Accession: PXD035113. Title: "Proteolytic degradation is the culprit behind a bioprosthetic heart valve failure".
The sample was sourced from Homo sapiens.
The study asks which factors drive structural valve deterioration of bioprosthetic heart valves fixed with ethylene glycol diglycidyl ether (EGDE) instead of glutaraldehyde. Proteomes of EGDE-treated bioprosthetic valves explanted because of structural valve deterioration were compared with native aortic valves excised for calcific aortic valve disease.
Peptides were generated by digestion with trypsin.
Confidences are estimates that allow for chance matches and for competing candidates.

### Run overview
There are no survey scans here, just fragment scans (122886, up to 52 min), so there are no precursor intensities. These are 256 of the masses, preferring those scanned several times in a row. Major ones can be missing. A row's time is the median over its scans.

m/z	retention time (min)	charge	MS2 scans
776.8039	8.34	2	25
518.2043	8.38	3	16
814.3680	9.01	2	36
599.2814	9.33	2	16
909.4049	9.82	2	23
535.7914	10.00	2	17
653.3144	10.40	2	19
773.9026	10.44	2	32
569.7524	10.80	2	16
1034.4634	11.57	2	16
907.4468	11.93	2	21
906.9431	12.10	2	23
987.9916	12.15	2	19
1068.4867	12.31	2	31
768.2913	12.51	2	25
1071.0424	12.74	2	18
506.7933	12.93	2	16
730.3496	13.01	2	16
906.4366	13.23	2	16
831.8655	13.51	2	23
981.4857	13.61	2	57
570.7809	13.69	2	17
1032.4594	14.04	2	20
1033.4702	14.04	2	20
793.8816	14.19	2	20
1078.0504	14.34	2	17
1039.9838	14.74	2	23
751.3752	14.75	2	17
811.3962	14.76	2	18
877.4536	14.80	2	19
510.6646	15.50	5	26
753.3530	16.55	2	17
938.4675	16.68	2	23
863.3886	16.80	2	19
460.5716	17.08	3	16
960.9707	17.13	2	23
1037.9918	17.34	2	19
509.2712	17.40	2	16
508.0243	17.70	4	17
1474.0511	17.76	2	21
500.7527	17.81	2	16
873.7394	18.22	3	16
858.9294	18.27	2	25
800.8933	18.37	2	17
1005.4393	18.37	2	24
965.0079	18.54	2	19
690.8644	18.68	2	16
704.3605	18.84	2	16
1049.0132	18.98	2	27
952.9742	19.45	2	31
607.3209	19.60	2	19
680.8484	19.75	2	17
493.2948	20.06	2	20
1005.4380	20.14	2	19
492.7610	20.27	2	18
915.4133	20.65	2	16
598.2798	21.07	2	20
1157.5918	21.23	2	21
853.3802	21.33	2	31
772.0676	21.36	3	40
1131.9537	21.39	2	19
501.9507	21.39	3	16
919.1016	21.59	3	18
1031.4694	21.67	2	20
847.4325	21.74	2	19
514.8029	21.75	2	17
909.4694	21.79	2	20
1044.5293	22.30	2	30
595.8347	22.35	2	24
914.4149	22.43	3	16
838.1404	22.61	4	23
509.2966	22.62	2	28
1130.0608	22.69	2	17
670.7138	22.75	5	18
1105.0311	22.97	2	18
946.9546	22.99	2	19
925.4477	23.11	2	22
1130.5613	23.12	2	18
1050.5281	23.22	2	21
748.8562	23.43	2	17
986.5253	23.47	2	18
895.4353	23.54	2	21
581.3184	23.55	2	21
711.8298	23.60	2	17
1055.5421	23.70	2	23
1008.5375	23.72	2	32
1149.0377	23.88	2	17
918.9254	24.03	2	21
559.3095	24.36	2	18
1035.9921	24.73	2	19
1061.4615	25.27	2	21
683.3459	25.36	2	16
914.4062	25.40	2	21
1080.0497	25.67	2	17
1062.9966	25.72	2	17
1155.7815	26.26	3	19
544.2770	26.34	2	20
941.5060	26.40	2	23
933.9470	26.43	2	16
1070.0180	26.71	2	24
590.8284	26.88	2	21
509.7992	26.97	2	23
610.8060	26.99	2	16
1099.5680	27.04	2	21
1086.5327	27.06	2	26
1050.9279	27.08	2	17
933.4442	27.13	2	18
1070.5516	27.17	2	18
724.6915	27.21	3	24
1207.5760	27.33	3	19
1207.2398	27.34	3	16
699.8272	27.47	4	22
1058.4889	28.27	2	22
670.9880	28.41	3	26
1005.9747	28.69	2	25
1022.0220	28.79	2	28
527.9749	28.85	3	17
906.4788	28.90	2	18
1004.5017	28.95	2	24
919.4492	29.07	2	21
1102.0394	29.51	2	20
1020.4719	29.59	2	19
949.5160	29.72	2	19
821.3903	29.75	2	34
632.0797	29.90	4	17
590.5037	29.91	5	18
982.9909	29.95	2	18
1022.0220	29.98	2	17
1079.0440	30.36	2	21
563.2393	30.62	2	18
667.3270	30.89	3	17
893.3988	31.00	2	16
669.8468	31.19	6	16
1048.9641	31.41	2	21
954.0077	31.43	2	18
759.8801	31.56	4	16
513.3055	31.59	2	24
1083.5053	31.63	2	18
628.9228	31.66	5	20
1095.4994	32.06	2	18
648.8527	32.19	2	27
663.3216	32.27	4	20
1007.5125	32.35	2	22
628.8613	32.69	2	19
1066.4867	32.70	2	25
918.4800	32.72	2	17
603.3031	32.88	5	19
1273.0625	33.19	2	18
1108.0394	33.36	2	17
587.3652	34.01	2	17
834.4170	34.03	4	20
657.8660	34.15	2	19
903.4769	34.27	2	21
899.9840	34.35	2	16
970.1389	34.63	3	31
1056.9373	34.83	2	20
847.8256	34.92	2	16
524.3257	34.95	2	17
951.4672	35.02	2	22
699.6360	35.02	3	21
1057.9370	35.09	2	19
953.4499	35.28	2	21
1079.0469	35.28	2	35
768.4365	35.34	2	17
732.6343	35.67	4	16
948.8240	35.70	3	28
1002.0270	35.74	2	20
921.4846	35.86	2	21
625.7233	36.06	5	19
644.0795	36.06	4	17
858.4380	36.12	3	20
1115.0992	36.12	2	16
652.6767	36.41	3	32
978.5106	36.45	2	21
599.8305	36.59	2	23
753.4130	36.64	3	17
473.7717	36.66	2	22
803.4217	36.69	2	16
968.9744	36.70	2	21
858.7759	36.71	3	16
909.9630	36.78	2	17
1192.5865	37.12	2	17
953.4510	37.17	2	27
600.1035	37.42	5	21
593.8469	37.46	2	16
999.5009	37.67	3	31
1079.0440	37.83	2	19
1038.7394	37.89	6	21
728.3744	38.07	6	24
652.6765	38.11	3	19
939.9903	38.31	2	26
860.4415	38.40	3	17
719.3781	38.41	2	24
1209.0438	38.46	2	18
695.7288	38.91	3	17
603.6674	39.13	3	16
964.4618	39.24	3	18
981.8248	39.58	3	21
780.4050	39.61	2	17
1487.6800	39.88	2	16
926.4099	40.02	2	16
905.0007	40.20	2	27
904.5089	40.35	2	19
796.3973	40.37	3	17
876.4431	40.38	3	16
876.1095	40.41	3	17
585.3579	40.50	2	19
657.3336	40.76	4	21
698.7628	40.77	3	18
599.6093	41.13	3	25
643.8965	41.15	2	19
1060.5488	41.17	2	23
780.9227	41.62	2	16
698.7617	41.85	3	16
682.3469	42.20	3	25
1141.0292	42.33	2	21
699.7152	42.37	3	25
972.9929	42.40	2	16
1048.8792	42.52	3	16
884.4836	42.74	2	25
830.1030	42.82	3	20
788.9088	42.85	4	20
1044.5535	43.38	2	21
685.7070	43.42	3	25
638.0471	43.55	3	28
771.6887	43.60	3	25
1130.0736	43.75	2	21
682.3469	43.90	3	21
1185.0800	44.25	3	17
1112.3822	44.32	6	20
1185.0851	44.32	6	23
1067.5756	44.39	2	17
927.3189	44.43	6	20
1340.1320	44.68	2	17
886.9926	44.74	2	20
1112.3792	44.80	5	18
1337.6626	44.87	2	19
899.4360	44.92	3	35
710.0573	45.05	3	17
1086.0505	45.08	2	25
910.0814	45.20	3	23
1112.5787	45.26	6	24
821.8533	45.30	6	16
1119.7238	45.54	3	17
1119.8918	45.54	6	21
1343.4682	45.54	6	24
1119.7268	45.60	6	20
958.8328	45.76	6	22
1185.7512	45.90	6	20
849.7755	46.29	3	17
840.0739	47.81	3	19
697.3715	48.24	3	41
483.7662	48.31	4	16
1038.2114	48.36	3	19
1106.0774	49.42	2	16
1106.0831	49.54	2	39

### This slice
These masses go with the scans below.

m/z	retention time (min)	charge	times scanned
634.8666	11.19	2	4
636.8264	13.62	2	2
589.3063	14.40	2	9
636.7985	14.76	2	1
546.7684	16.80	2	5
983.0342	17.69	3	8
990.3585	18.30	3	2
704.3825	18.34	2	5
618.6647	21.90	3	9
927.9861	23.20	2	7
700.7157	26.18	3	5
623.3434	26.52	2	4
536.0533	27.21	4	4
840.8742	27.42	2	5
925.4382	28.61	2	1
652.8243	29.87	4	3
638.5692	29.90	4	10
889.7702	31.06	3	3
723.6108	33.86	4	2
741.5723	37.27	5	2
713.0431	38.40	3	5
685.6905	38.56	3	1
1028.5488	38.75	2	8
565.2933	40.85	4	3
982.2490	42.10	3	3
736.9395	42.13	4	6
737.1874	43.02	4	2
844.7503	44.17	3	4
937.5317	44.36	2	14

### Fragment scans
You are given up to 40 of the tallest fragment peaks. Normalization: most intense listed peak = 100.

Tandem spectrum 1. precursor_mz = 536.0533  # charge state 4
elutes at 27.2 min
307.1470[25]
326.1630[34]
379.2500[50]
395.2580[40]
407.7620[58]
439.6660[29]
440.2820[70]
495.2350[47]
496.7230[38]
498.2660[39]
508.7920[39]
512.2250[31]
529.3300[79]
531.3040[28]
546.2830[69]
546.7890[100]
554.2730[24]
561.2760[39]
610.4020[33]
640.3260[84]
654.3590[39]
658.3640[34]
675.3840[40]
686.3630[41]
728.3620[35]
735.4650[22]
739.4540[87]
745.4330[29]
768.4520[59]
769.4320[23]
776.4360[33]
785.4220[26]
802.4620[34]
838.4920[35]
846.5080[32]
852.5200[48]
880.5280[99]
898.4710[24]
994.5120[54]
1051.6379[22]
Best hit: VALEGLRPTIPPGISPHVC(+57.02)K (0.90)
Peak identities: 307.1470 = y2, 546.2830 = y10++, 640.3260 = y5, 739.4540 = b7, 994.5120 = y9

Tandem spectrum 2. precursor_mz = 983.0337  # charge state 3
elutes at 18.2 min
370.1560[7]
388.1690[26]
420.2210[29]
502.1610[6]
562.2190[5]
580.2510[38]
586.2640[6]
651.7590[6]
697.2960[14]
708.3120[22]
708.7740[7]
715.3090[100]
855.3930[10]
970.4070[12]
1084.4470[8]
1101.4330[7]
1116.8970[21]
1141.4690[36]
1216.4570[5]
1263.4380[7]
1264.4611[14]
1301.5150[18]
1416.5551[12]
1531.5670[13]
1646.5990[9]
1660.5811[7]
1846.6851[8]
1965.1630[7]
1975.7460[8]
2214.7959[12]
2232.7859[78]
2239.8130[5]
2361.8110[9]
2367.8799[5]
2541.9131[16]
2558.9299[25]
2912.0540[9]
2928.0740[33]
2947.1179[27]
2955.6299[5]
Best hit: QC(+57.02)VPTEPC(+57.02)EDAEDDC(+57.02)GNDFQC(+57.02)STGR (0.99)
Peak identities: 370.1560 = b3-H2O, 388.1690 = b3, 420.2210 = y4, 502.1610 = int(PC(+57.02)ED), 580.2510 = y5, 586.2640 = b5, 697.2960 = b6-H2O, 708.3120 = y6, 708.7740 = y12++, 715.3090 = b6, 855.3930 = y7, 970.4070 = y8, 1084.4470 = y9, 1101.4330 = b9, 1116.8970 = y19++, 1141.4690 = y10, 1216.4570 = b10, 1301.5150 = y11, 1416.5551 = b12, 1531.5670 = b13, 1646.5990 = b14, 1660.5811 = y14, 1846.6851 = y16, 2214.7959 = y19-H2O, 2232.7859 = y19, 2239.8130 = b19, 2361.8110 = y20, 2367.8799 = b20, 2541.9131 = y22-H2O

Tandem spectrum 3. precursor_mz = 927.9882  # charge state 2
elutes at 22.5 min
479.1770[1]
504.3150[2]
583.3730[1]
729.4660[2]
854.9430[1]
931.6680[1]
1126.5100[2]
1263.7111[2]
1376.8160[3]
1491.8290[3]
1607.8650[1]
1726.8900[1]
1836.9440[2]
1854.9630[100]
Best hit: FTN(+0.98)DIKDAGYPKPIFK (0.85) / something unlisted (0.15)
Peak identities: 479.1770 = b4, 504.3150 = y4, 729.4660 = y6, 854.9430 = b15++, 1126.5100 = b10, 1263.7111 = y11, 1376.8160 = y12, 1491.8290 = y13, 1854.9630 = prec

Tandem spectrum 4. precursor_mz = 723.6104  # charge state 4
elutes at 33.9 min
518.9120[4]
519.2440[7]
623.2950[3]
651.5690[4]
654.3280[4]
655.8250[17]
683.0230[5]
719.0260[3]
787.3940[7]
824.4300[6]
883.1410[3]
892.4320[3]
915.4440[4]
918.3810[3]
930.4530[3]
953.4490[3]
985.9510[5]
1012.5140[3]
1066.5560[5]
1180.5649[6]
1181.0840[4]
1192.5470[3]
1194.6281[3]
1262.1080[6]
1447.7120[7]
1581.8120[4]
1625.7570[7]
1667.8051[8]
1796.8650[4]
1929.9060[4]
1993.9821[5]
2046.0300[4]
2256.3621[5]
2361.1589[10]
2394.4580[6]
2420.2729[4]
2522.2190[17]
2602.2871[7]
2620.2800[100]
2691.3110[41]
Best hit: SLAPYAQDTQEKLN(+0.98)HQLEGLTFQMK (0.50) / SLAPYAQDTQ(+0.98)EKLNHQLEGLTFQMK (0.20) / SLAPYAQ(+0.98)DTQEKLNHQLEGLTFQMK (0.10) / something unlisted (0.20)
These differ only in where the modification sits.
Peak identities for the leading candidate: 654.3280 = y5, 655.8250 = y22++++, 787.3940 = y20+++, 824.4300 = y7, 1066.5560 = y9, 1180.5649 = y20++, 1194.6281 = y10, 1262.1080 = y21++, 2046.0300 = y17, 2602.2871 = y22-H2O, 2620.2800 = y22, 2691.3110 = y23

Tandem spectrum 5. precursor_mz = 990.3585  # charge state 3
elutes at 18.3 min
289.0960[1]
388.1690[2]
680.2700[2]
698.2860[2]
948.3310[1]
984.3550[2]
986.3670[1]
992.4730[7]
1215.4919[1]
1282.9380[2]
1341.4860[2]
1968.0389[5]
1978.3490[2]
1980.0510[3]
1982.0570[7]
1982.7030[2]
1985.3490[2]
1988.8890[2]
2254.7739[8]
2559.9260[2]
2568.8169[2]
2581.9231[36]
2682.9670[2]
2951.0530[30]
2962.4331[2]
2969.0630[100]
Best hit: QC(+57.02)VPTEPC(+57.02)EDAEDDC(+57.02)GNDFQC(+57.02)STGR and a sodium ion in place of a proton (+21.982 Da), position not fixed by the fragments (0.40) / something unlisted (0.60)
Peak identities: 289.0960 = b2, 388.1690 = b3, 698.2860 = b6-NH3, 984.3550 = prec-H2O+++, 1282.9380 = y22-NH3++, 2254.7739 = y19, 2581.9231 = y22, 2969.0630 = prec

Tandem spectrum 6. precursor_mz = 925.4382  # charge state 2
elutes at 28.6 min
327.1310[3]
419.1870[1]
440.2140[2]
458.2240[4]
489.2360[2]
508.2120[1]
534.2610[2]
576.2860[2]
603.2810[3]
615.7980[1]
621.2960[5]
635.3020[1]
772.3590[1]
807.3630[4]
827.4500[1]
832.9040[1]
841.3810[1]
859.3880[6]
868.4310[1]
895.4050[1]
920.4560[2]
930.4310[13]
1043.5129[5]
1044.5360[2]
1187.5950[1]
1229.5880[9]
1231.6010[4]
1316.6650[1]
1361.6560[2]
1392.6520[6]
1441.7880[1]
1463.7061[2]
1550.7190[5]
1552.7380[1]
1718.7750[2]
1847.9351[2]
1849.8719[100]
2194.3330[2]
Best hit: DALSAYWIASHTTEER (0.99)
Peak identities: 440.2140 = b5-H2O, 458.2240 = b5, 534.2610 = y4, 603.2810 = b6-H2O, 621.2960 = b6, 635.3020 = y5, 772.3590 = y6, 807.3630 = b7, 841.3810 = y7-H2O, 859.3880 = y7, 920.4560 = b8, 930.4310 = y8, 1043.5129 = y9, 1229.5880 = y10, 1392.6520 = y11, 1463.7061 = y12, 1550.7190 = y13, 1849.8719 = prec

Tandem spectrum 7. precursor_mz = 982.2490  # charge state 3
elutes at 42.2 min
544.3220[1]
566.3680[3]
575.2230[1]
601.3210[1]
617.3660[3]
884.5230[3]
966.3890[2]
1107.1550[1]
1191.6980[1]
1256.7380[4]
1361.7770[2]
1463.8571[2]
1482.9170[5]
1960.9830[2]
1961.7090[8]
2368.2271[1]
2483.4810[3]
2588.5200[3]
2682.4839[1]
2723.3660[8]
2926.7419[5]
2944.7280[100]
Best hit: YVLSPYKLNLVATPLFLKPGIPYPIK (0.60) / something unlisted (0.40)
Peak identities: 617.3660 = y5, 884.5230 = y8, 1191.6980 = b10, 1361.7770 = b12, 1482.9170 = y13, 2588.5200 = b23, 2944.7280 = prec

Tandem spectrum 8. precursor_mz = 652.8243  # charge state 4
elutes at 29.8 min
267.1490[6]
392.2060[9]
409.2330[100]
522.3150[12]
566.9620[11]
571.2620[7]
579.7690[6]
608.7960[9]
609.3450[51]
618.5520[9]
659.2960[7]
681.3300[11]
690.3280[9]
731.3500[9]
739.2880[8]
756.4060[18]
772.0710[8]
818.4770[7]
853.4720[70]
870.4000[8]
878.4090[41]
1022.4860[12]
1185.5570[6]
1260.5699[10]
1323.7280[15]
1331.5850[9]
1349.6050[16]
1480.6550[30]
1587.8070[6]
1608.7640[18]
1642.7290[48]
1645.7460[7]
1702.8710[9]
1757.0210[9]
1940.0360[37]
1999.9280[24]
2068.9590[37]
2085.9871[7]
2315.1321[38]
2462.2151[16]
Best hit: FFTREPQDTYH(+57.02)YLPFSLPHR (0.30) / something unlisted (0.70)
Peak identities: 267.1490 = a2, 392.2060 = y3-NH3, 409.2330 = y3, 522.3150 = y4, 609.3450 = y5, 681.3300 = b5, 756.4060 = y6, 853.4720 = y7, 878.4090 = b13++, 1587.8070 = y12, 1642.7290 = b12, 1999.9280 = b15, 2068.9590 = b16-H2O

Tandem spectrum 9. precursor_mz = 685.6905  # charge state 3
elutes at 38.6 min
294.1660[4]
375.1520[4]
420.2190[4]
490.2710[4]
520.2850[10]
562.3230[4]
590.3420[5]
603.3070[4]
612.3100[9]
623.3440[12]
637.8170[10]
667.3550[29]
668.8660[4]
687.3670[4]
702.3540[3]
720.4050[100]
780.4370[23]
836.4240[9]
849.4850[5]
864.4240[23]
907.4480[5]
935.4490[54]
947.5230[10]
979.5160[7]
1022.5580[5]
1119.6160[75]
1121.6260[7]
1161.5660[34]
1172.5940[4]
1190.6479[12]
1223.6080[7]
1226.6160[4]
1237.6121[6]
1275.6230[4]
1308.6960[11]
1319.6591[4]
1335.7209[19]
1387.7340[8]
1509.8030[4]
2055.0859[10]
Best hit: unidentified

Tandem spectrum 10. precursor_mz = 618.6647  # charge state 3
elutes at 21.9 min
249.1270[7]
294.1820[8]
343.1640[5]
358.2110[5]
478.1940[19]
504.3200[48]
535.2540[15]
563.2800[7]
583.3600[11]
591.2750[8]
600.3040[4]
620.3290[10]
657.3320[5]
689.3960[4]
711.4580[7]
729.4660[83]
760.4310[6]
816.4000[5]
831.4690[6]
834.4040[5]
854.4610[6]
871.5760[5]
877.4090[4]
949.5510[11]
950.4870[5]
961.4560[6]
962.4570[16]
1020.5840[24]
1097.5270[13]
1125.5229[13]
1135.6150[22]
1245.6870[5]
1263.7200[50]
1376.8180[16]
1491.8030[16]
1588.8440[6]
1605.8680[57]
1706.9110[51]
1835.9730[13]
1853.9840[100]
Against scan 3, this peptide measures about 0.99 Da lighter. Shared peaks include that scan's y4, y6, y11 and y13. Moved by the same mass: scan 3's b4 to 478.1940, b10 to 1125.5229.
Best hit: FTNDIKDAGYPKPIFK (0.99)
Peak identities: 249.1270 = b2, 294.1820 = y2, 343.1640 = int(NDI), 358.2110 = int(PIF), 478.1940 = b4, 504.3200 = y4, 563.2800 = a5, 583.3600 = int(PKPIF), 591.2750 = b5, 729.4660 = y6, 816.4000 = b7-H2O, 834.4040 = b7, 949.5510 = y8, 962.4570 = b9, 1020.5840 = y9, 1097.5270 = a10, 1125.5229 = b10, 1135.6150 = y10, 1245.6870 = y11-H2O, 1263.7200 = y11, 1491.8030 = y13, 1588.8440 = y14-NH3, 1605.8680 = y14, 1706.9110 = y15, 1853.9840 = prec

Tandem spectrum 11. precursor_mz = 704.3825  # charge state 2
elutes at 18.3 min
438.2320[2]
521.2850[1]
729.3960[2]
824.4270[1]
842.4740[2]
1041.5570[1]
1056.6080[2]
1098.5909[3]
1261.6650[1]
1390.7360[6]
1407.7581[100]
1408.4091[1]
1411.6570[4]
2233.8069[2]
Best hit: RETAASLLQAGYK (0.90)
Peak identities: 438.2320 = y4, 521.2850 = b10++, 729.3960 = b7, 842.4740 = b8, 1041.5570 = b10, 1098.5909 = b11, 1261.6650 = b12, 1407.7581 = prec

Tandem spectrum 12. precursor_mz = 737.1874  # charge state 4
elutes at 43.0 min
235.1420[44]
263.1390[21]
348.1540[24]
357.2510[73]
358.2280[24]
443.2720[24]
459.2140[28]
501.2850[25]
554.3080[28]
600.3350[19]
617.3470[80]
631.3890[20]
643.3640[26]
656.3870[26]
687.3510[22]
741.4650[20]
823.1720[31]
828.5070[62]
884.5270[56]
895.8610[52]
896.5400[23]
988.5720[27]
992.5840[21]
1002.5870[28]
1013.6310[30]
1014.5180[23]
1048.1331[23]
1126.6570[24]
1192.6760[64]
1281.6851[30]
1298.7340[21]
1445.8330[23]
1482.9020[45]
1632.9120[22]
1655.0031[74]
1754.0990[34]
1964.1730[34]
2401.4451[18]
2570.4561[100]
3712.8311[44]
Best hit: YVLSPYKLN(+0.98)LVATPLFLKPGIPYPIK (0.85) / something unlisted (0.15)
Peak identities: 235.1420 = a2, 263.1390 = b2, 348.1540 = int(SPY), 357.2510 = y3, 600.3350 = y5-NH3, 828.5070 = y22+++, 884.5270 = y8, 1048.1331 = y19++, 1192.6760 = b10, 1482.9020 = y13, 1655.0031 = y15, 1964.1730 = y18-H2O, 2570.4561 = y23

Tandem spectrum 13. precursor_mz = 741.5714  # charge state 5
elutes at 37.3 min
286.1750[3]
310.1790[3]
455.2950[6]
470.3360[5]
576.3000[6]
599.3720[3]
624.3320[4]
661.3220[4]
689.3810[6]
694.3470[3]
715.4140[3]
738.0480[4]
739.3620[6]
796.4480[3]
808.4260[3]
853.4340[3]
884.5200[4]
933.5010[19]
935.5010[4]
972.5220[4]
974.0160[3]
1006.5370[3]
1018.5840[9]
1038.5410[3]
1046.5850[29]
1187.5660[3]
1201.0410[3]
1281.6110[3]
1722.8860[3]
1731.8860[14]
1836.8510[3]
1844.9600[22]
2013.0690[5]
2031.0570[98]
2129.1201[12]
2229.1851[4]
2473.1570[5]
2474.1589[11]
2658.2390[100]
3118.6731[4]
Best hit: KFHYLPFLPSTEDVYDC(+57.02)RVEHWGLDEPLLK (0.90)
Peak identities: 470.3360 = y4, 576.3000 = b4, 599.3720 = y5, 689.3810 = b5, 796.4480 = y13++, 884.5200 = y8, 933.5010 = b7, 1046.5850 = b8, 2474.1589 = y20, 2658.2390 = y22

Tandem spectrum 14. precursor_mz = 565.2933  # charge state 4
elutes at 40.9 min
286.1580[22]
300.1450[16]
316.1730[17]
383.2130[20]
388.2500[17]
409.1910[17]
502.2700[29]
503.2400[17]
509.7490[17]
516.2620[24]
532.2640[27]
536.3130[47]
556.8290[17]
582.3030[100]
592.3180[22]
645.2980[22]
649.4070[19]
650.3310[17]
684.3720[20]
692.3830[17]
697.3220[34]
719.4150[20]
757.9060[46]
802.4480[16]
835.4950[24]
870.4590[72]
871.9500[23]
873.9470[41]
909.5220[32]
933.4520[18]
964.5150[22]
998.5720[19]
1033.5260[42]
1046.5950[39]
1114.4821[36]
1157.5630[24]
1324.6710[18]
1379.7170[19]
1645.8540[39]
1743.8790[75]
Best hit: WVMVPMMSLHHLTIPYFR (0.99)
Peak identities: 286.1580 = b2, 516.2620 = b4, 582.3030 = y4, 592.3180 = y9++, 692.3830 = y11++, 697.3220 = int(PMMSLH), 757.9060 = y12++, 871.9500 = y14++, 909.5220 = y7, 1033.5260 = b17-H2O++, 1046.5950 = y8, 1645.8540 = y13

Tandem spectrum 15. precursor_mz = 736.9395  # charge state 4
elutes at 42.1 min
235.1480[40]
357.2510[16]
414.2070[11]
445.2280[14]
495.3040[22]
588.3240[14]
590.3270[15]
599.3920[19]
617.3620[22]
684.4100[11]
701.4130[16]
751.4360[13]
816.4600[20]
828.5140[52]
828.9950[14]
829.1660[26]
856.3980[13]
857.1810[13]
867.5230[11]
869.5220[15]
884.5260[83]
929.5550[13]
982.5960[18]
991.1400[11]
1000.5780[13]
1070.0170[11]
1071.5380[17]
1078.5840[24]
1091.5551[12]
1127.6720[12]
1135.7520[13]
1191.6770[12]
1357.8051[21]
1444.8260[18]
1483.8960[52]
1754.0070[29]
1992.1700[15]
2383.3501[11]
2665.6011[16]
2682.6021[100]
Compared with scan 12, the neutral mass is about 0.99 Da lighter. Shared peaks include that scan's y3 and y8. Moved by the same mass: that scan's b10 to 1191.6770.
Best hit: YVLSPYKLNLVATPLFLKPGIPYPIK (0.90)
Peak identities: 235.1480 = a2, 357.2510 = y3, 599.3920 = int(PLFLK), 617.3620 = y5, 857.1810 = y23+++, 884.5260 = y8, 982.5960 = y18-NH3++, 1078.5840 = b9, 1191.6770 = b10, 1444.8260 = b13-H2O, 2665.6011 = y24-NH3, 2682.6021 = y24

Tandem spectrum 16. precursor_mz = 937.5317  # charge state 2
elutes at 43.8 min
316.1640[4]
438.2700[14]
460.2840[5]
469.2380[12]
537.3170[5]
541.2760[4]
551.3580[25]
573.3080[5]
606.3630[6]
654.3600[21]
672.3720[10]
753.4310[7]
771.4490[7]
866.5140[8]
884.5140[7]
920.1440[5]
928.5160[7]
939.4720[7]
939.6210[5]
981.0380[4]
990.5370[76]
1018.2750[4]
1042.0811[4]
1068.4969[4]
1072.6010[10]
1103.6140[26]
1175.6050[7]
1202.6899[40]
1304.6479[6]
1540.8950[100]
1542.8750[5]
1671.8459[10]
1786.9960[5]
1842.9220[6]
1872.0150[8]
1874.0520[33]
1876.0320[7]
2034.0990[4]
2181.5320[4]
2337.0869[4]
Best hit: FSVPAGIVIPSFQALTAR (0.90)
Peak identities: 316.1640 = b3-H2O, 438.2700 = int(PAGIV), 460.2840 = y4, 541.2760 = b6-H2O, 551.3580 = int(PAGIVI), 654.3600 = b7-H2O, 672.3720 = b7, 753.4310 = b8-H2O, 771.4490 = b8, 866.5140 = b9-H2O, 884.5140 = b9, 928.5160 = prec-H2O++, 990.5370 = y9, 1103.6140 = y10, 1202.6899 = y11, 1540.8950 = y15, 1874.0520 = prec

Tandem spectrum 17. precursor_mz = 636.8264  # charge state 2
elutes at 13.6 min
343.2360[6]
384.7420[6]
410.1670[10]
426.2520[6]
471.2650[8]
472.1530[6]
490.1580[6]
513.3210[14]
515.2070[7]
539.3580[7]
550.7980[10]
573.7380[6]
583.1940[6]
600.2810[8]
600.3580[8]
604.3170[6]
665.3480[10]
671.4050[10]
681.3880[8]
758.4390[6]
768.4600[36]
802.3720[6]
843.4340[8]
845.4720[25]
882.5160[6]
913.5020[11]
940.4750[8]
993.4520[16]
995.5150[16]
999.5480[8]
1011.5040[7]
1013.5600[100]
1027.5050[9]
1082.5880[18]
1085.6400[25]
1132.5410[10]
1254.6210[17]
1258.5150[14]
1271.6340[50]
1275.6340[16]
Best hit: GDSPASSKPISIN (0.99)
Peak identities: 410.1670 = b5-H2O, 515.2070 = b6, 550.7980 = y11++, 671.4050 = y6, 758.4390 = y7, 845.4720 = y8, 940.4750 = b10, 1013.5600 = y10, 1027.5050 = b11, 1082.5880 = y11-H2O

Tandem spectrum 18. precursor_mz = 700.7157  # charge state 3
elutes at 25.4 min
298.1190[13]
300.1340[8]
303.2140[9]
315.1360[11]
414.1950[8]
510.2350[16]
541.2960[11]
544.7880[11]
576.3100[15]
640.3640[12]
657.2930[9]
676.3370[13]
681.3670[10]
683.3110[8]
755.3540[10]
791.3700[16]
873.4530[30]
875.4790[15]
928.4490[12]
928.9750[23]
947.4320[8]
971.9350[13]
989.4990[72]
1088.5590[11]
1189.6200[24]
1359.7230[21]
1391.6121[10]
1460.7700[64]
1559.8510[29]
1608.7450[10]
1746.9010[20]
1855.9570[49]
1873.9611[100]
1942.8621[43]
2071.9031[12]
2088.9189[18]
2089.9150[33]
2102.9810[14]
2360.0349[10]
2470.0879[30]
Best hit: LIQDAVTGLTVN(+0.98)GQITGDKR (0.85) / LIQDAVTGLTVNGQ(+0.98)ITGDKR (0.10)
These differ only in where the modification sits.
Peak identities for the leading candidate: 303.2140 = y2, 414.1950 = int(QDAV), 541.2960 = b5, 544.7880 = y10++, 576.3100 = y5, 640.3640 = b6, 873.4530 = y17++, 928.9750 = y18-NH3++, 989.4990 = y9, 1088.5590 = y10, 1189.6200 = y11, 1359.7230 = y13, 1460.7700 = y14, 1559.8510 = y15, 1855.9570 = y18-H2O, 1873.9611 = y18

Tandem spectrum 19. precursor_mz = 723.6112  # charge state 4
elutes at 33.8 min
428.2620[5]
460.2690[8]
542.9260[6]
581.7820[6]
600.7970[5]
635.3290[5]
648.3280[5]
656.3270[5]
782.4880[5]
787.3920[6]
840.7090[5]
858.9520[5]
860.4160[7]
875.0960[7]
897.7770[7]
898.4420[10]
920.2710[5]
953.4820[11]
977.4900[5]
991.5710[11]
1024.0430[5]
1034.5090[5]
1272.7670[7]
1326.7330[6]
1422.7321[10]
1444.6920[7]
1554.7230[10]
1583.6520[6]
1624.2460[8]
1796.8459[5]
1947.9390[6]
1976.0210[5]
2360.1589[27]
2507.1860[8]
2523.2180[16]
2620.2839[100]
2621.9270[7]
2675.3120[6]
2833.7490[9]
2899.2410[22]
Best hit: SLAPYAQDTQEKLN(+0.98)HQLEGLTFQMK (0.20) / SLAPYAQ(+0.98)DTQEKLNHQLEGLTFQMK (0.10) / SLAPYAQDTQEKLNHQ(+0.98)LEGLTFQMK (0.10) / SLAPYAQDTQ(+0.98)EKLNHQLEGLTFQMK (0.05) / something unlisted (0.55)
These differ only in where the modification sits.
Peak identities for the leading candidate: 787.3920 = y20+++, 897.7770 = y23+++, 953.4820 = y8, 1034.5090 = b18++, 2360.1589 = y20, 2523.2180 = y21, 2620.2839 = y22

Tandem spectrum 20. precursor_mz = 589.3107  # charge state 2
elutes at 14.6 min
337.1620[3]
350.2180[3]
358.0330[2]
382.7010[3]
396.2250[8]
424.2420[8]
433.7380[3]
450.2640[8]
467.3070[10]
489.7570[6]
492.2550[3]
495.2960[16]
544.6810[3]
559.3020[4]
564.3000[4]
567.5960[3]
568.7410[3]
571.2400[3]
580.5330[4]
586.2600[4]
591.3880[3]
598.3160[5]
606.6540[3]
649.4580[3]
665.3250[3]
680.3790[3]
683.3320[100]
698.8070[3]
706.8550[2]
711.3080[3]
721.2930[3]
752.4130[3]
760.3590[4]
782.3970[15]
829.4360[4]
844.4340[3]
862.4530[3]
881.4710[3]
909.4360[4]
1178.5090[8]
Best hit: AAGPVVPPC(+57.02)PGR (0.85) / something unlisted (0.15)
Peak identities: 396.2250 = b5, 489.7570 = y9++, 495.2960 = b6, 683.3320 = y6, 782.3970 = y7, 881.4710 = y8

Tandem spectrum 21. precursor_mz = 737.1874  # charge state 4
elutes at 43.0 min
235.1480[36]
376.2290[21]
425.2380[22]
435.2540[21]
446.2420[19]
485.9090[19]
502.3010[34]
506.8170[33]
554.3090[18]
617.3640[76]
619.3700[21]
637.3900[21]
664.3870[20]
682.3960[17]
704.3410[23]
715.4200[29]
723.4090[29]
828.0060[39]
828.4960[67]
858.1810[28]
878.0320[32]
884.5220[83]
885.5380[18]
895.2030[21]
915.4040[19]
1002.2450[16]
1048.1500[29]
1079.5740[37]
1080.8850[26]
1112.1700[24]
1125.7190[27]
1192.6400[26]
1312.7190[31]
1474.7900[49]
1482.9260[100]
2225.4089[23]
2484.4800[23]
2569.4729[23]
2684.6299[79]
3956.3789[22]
Same precursor as scan 12 and at about the same time. The peaks in common include scan 12's y8, y13, y19++ and y22+++.
Best hit: YVLSPYKLN(+0.98)LVATPLFLKPGIPYPIK (0.95)
Peak identities: 235.1480 = a2, 376.2290 = b3, 502.3010 = y4-H2O, 506.8170 = y9++, 617.3640 = y5, 723.4090 = b13-H2O++, 828.0060 = y15++, 828.4960 = y22+++, 884.5220 = y8, 895.2030 = y24+++, 1048.1500 = y19++, 1079.5740 = b9, 1112.1700 = y20++, 1125.7190 = y10, 1192.6400 = b10, 1482.9260 = y13

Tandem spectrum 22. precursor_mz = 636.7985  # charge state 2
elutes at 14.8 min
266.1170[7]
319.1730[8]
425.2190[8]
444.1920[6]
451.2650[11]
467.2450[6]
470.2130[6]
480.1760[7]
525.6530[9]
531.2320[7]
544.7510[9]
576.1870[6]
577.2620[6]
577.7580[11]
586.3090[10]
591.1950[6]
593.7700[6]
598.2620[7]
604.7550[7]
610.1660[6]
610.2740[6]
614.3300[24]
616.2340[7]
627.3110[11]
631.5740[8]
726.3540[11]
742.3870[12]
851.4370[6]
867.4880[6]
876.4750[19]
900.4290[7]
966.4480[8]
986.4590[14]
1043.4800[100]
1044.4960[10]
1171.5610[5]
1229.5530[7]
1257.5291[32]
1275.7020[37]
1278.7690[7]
Best hit: TQGEDQYYLR (0.99)
Peak identities: 451.2650 = y3, 577.2620 = y9-H2O++, 577.7580 = y9-NH3++, 614.3300 = y4, 742.3870 = y5, 986.4590 = y7, 1043.4800 = y8

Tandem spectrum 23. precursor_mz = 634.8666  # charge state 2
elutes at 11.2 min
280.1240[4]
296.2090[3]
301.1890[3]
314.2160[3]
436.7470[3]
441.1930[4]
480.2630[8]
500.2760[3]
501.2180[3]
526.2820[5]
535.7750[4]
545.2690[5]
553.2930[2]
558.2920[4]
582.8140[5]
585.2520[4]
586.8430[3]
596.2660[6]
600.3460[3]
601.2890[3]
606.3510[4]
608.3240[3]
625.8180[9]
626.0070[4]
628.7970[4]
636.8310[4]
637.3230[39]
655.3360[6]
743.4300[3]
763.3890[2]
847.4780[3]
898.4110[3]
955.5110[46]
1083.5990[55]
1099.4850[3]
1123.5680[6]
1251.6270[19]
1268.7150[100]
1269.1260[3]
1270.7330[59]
Best hit: GKKPDIDITGPK (0.90)
Peak identities: 296.2090 = b3-H2O, 301.1890 = y3, 314.2160 = b3, 553.2930 = b11-NH3++, 606.3510 = y11++, 743.4300 = y7, 955.5110 = y9, 1083.5990 = y10, 1268.7150 = prec

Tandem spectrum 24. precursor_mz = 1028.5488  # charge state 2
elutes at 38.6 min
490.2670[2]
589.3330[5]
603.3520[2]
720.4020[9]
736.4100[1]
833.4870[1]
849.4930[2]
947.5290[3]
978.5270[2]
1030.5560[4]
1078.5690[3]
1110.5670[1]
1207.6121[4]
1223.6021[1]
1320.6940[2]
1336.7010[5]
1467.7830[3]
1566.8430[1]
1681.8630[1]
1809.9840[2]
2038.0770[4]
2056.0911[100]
Best hit: VFKDVFLEMNIPYSVVR (0.99)
Peak identities: 490.2670 = b4, 589.3330 = b5, 720.4020 = y6, 736.4100 = b6, 833.4870 = y7, 849.4930 = b7, 947.5290 = y8, 978.5270 = b8, 1078.5690 = y9, 1207.6121 = y10, 1223.6021 = b10, 1320.6940 = y11, 1336.7010 = b11, 1467.7830 = y12, 1566.8430 = y13, 1681.8630 = y14, 2056.0911 = prec

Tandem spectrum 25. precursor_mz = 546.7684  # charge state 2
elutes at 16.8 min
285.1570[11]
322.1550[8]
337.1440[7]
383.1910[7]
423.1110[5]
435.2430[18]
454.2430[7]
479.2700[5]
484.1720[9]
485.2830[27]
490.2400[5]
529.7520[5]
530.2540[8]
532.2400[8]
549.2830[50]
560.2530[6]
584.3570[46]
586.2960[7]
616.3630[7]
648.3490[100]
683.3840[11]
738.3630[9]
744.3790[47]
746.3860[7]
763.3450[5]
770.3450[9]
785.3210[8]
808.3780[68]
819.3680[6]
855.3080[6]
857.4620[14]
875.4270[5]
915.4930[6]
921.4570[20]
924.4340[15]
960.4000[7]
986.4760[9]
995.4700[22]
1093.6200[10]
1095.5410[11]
Best hit: GNLC(+57.02)VNLM(+15.99)R (0.99)
Peak identities: 285.1570 = b3, 322.1550 = y2, 435.2430 = y3, 485.2830 = y4-CH4SO, 549.2830 = y4, 584.3570 = y5-CH4SO, 648.3490 = y5, 744.3790 = y6-CH4SO, 808.3780 = y6, 857.4620 = y7-CH4SO, 921.4570 = y7

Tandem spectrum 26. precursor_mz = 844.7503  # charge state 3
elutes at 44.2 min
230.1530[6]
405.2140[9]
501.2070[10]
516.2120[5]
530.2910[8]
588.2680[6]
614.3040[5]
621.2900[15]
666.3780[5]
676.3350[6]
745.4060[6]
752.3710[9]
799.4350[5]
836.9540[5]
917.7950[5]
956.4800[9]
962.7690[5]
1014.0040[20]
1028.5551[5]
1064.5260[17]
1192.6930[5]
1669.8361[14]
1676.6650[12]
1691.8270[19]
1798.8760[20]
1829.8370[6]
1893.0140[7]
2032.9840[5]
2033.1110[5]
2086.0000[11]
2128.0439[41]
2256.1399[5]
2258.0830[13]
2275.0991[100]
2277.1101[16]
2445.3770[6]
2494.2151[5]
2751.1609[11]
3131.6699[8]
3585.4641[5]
Best hit: (+57.02)-SLFTDLEAENDVLHC(+57.02)VAFAVPK (0.35) / something unlisted (0.65)
Peak identities: 230.1530 = a2, 405.2140 = b3, 621.2900 = b5, 956.4800 = y17++, 1014.0040 = y18++, 1028.5551 = y9, 1064.5260 = y19++, 1669.8361 = y15, 1798.8760 = y16, 2128.0439 = y19, 2258.0830 = y20-NH3, 2275.0991 = y20

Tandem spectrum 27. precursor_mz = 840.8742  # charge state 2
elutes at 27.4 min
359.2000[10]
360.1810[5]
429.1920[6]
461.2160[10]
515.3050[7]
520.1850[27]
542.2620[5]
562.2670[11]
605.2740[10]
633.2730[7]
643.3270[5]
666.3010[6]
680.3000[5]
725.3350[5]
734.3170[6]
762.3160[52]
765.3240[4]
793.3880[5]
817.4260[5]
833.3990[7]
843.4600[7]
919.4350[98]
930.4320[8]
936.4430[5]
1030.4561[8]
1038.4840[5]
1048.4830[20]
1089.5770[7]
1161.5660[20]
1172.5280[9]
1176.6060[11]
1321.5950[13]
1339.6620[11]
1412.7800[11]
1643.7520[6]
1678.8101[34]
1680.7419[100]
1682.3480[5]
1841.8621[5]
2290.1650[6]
Best hit: unidentified

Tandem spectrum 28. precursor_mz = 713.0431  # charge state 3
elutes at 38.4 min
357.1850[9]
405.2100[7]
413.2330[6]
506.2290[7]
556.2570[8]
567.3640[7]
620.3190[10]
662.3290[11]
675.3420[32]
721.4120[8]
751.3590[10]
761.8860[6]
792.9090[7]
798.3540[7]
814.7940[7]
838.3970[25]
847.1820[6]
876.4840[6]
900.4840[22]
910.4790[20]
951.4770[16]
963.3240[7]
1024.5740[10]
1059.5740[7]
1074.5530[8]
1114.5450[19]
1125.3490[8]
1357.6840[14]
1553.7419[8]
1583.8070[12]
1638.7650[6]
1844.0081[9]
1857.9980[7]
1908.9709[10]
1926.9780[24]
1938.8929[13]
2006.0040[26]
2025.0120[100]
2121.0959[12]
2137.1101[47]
Best hit: LPETIDLGALYLSMKDTEK (0.90)
Peak identities: 405.2100 = int(GALY), 556.2570 = int(PETID), 620.3190 = y5, 675.3420 = y18+++, 751.3590 = y6, 838.3970 = y7, 910.4790 = b9, 951.4770 = y8, 1114.5450 = y9, 1583.8070 = y14, 1908.9709 = y17-H2O, 1926.9780 = y17, 2006.0040 = y18-H2O, 2137.1101 = prec

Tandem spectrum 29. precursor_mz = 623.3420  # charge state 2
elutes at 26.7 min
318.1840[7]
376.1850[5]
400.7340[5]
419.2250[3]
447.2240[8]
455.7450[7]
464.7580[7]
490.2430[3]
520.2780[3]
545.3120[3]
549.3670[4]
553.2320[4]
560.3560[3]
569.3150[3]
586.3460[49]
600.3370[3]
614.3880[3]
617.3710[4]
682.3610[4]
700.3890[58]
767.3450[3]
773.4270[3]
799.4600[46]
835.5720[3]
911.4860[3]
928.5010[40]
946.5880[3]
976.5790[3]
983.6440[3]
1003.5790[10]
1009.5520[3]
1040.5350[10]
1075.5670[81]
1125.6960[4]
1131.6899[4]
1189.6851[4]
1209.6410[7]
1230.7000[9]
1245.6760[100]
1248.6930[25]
Best hit: GLFEVNPWKR (0.99)
Peak identities: 318.1840 = b3, 376.1850 = int(FEV), 447.2240 = b4, 455.7450 = y7-H2O++, 464.7580 = y7++, 569.3150 = y4-NH3, 586.3460 = y4, 700.3890 = y5, 799.4600 = y6, 928.5010 = y7, 1075.5670 = y8, 1245.6760 = prec

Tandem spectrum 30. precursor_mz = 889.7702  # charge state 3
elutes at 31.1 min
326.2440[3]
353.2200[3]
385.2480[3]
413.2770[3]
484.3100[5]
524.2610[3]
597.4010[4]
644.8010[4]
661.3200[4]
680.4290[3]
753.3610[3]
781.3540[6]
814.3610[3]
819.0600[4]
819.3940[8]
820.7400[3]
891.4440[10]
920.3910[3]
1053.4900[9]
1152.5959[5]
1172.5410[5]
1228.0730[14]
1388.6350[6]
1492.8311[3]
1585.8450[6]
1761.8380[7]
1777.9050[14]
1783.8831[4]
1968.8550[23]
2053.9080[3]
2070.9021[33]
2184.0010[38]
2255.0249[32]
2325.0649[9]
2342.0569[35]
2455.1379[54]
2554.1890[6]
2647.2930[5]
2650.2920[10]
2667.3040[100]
Best hit: LVLSALTSDNHGATYAFSGTHYWR (0.90)
Peak identities: 326.2440 = b3, 413.2770 = b4, 484.3100 = b5, 524.2610 = y3, 597.4010 = b6, 661.3200 = y4, 680.4290 = b7-H2O, 781.3540 = y21+++, 819.3940 = y6, 1053.4900 = y8, 1228.0730 = y22++, 1388.6350 = y11, 2070.9021 = y18, 2184.0010 = y19, 2255.0249 = y20, 2342.0569 = y21, 2455.1379 = y22, 2554.1890 = y23, 2667.3040 = prec

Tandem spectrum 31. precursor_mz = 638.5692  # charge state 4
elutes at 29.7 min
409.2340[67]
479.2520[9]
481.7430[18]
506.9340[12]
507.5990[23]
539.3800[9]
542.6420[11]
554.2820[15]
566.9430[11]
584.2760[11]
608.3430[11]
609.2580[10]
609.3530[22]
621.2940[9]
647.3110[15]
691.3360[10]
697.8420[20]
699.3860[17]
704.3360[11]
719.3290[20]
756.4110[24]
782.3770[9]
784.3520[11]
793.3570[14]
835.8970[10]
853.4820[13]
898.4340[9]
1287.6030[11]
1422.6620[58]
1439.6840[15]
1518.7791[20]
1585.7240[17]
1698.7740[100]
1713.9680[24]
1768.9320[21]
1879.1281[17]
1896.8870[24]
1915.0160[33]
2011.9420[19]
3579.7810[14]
Best hit: FFTREPQDTYHYLPFSLPHR (0.90)
Peak identities: 409.2340 = y3, 566.9430 = b13+++, 609.3530 = y5, 756.4110 = y6, 784.3520 = b12-H2O++, 793.3570 = b12++, 853.4820 = y7, 898.4340 = b14++, 1422.6620 = b11, 1585.7240 = b12, 1698.7740 = b13, 2011.9420 = b16-H2O

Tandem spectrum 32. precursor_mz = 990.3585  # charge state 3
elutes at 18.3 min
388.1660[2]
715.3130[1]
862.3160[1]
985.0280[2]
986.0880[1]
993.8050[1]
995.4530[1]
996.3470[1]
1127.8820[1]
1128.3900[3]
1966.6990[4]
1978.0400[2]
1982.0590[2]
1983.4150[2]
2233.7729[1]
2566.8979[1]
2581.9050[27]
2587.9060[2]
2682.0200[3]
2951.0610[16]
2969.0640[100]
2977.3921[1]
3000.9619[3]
Best hit: QC(+57.02)VPTEPC(+57.02)EDAEDDC(+57.02)GNDFQC(+57.02)STGR and a sodium ion in place of a proton (+21.982 Da), position not fixed by the fragments (0.40) / something unlisted (0.60)
Peak identities: 388.1660 = b3, 715.3130 = b6, 1127.8820 = y19++, 1128.3900 = y19++ iso1, 2581.9050 = y22, 2969.0640 = prec

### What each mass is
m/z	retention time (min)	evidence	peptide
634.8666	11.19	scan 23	GKKPDIDITGPK
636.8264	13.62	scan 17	GDSPASSKPISIN
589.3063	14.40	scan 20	AAGPVVPPC(+57.02)PGR
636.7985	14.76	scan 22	TQGEDQYYLR
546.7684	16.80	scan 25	GNLC(+57.02)VNLM(+15.99)R
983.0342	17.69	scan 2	QC(+57.02)VPTEPC(+57.02)EDAEDDC(+57.02)GNDFQC(+57.02)STGR
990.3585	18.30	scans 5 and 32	QC(+57.02)VPTEPC(+57.02)EDAEDDC(+57.02)GNDFQC(+57.02)STGR with a sodium ion in place of a proton (+21.982 Da) (unlocalised) (only a guess)
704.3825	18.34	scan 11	RETAASLLQAGYK
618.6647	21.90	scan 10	FTNDIKDAGYPKPIFK
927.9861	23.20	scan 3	FTN(+0.98)DIKDAGYPKPIFK
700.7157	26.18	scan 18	LIQDAVTGLTVN(+0.98)GQITGDKR (site uncertain)
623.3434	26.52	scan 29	GLFEVNPWKR
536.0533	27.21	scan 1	VALEGLRPTIPPGISPHVC(+57.02)K
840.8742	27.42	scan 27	unknown
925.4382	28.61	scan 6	DALSAYWIASHTTEER
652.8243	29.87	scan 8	FFTREPQDTYH(+57.02)YLPFSLPHR (only a guess)
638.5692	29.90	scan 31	FFTREPQDTYHYLPFSLPHR
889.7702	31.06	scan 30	LVLSALTSDNHGATYAFSGTHYWR
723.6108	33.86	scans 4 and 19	SLAPYAQDTQEKLN(+0.98)HQLEGLTFQMK (site uncertain)
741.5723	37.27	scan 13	KFHYLPFLPSTEDVYDC(+57.02)RVEHWGLDEPLLK
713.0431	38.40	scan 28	LPETIDLGALYLSMKDTEK
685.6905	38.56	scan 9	unknown
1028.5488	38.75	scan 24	VFKDVFLEMNIPYSVVR
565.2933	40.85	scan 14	WVMVPMMSLHHLTIPYFR
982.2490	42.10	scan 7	YVLSPYKLNLVATPLFLKPGIPYPIK (uncertain)
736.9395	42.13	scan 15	YVLSPYKLNLVATPLFLKPGIPYPIK
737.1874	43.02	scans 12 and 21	YVLSPYKLN(+0.98)LVATPLFLKPGIPYPIK
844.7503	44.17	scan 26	(+57.02)-SLFTDLEAENDVLHC(+57.02)VAFAVPK (only a guess)
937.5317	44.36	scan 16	FSVPAGIVIPSFQALTAR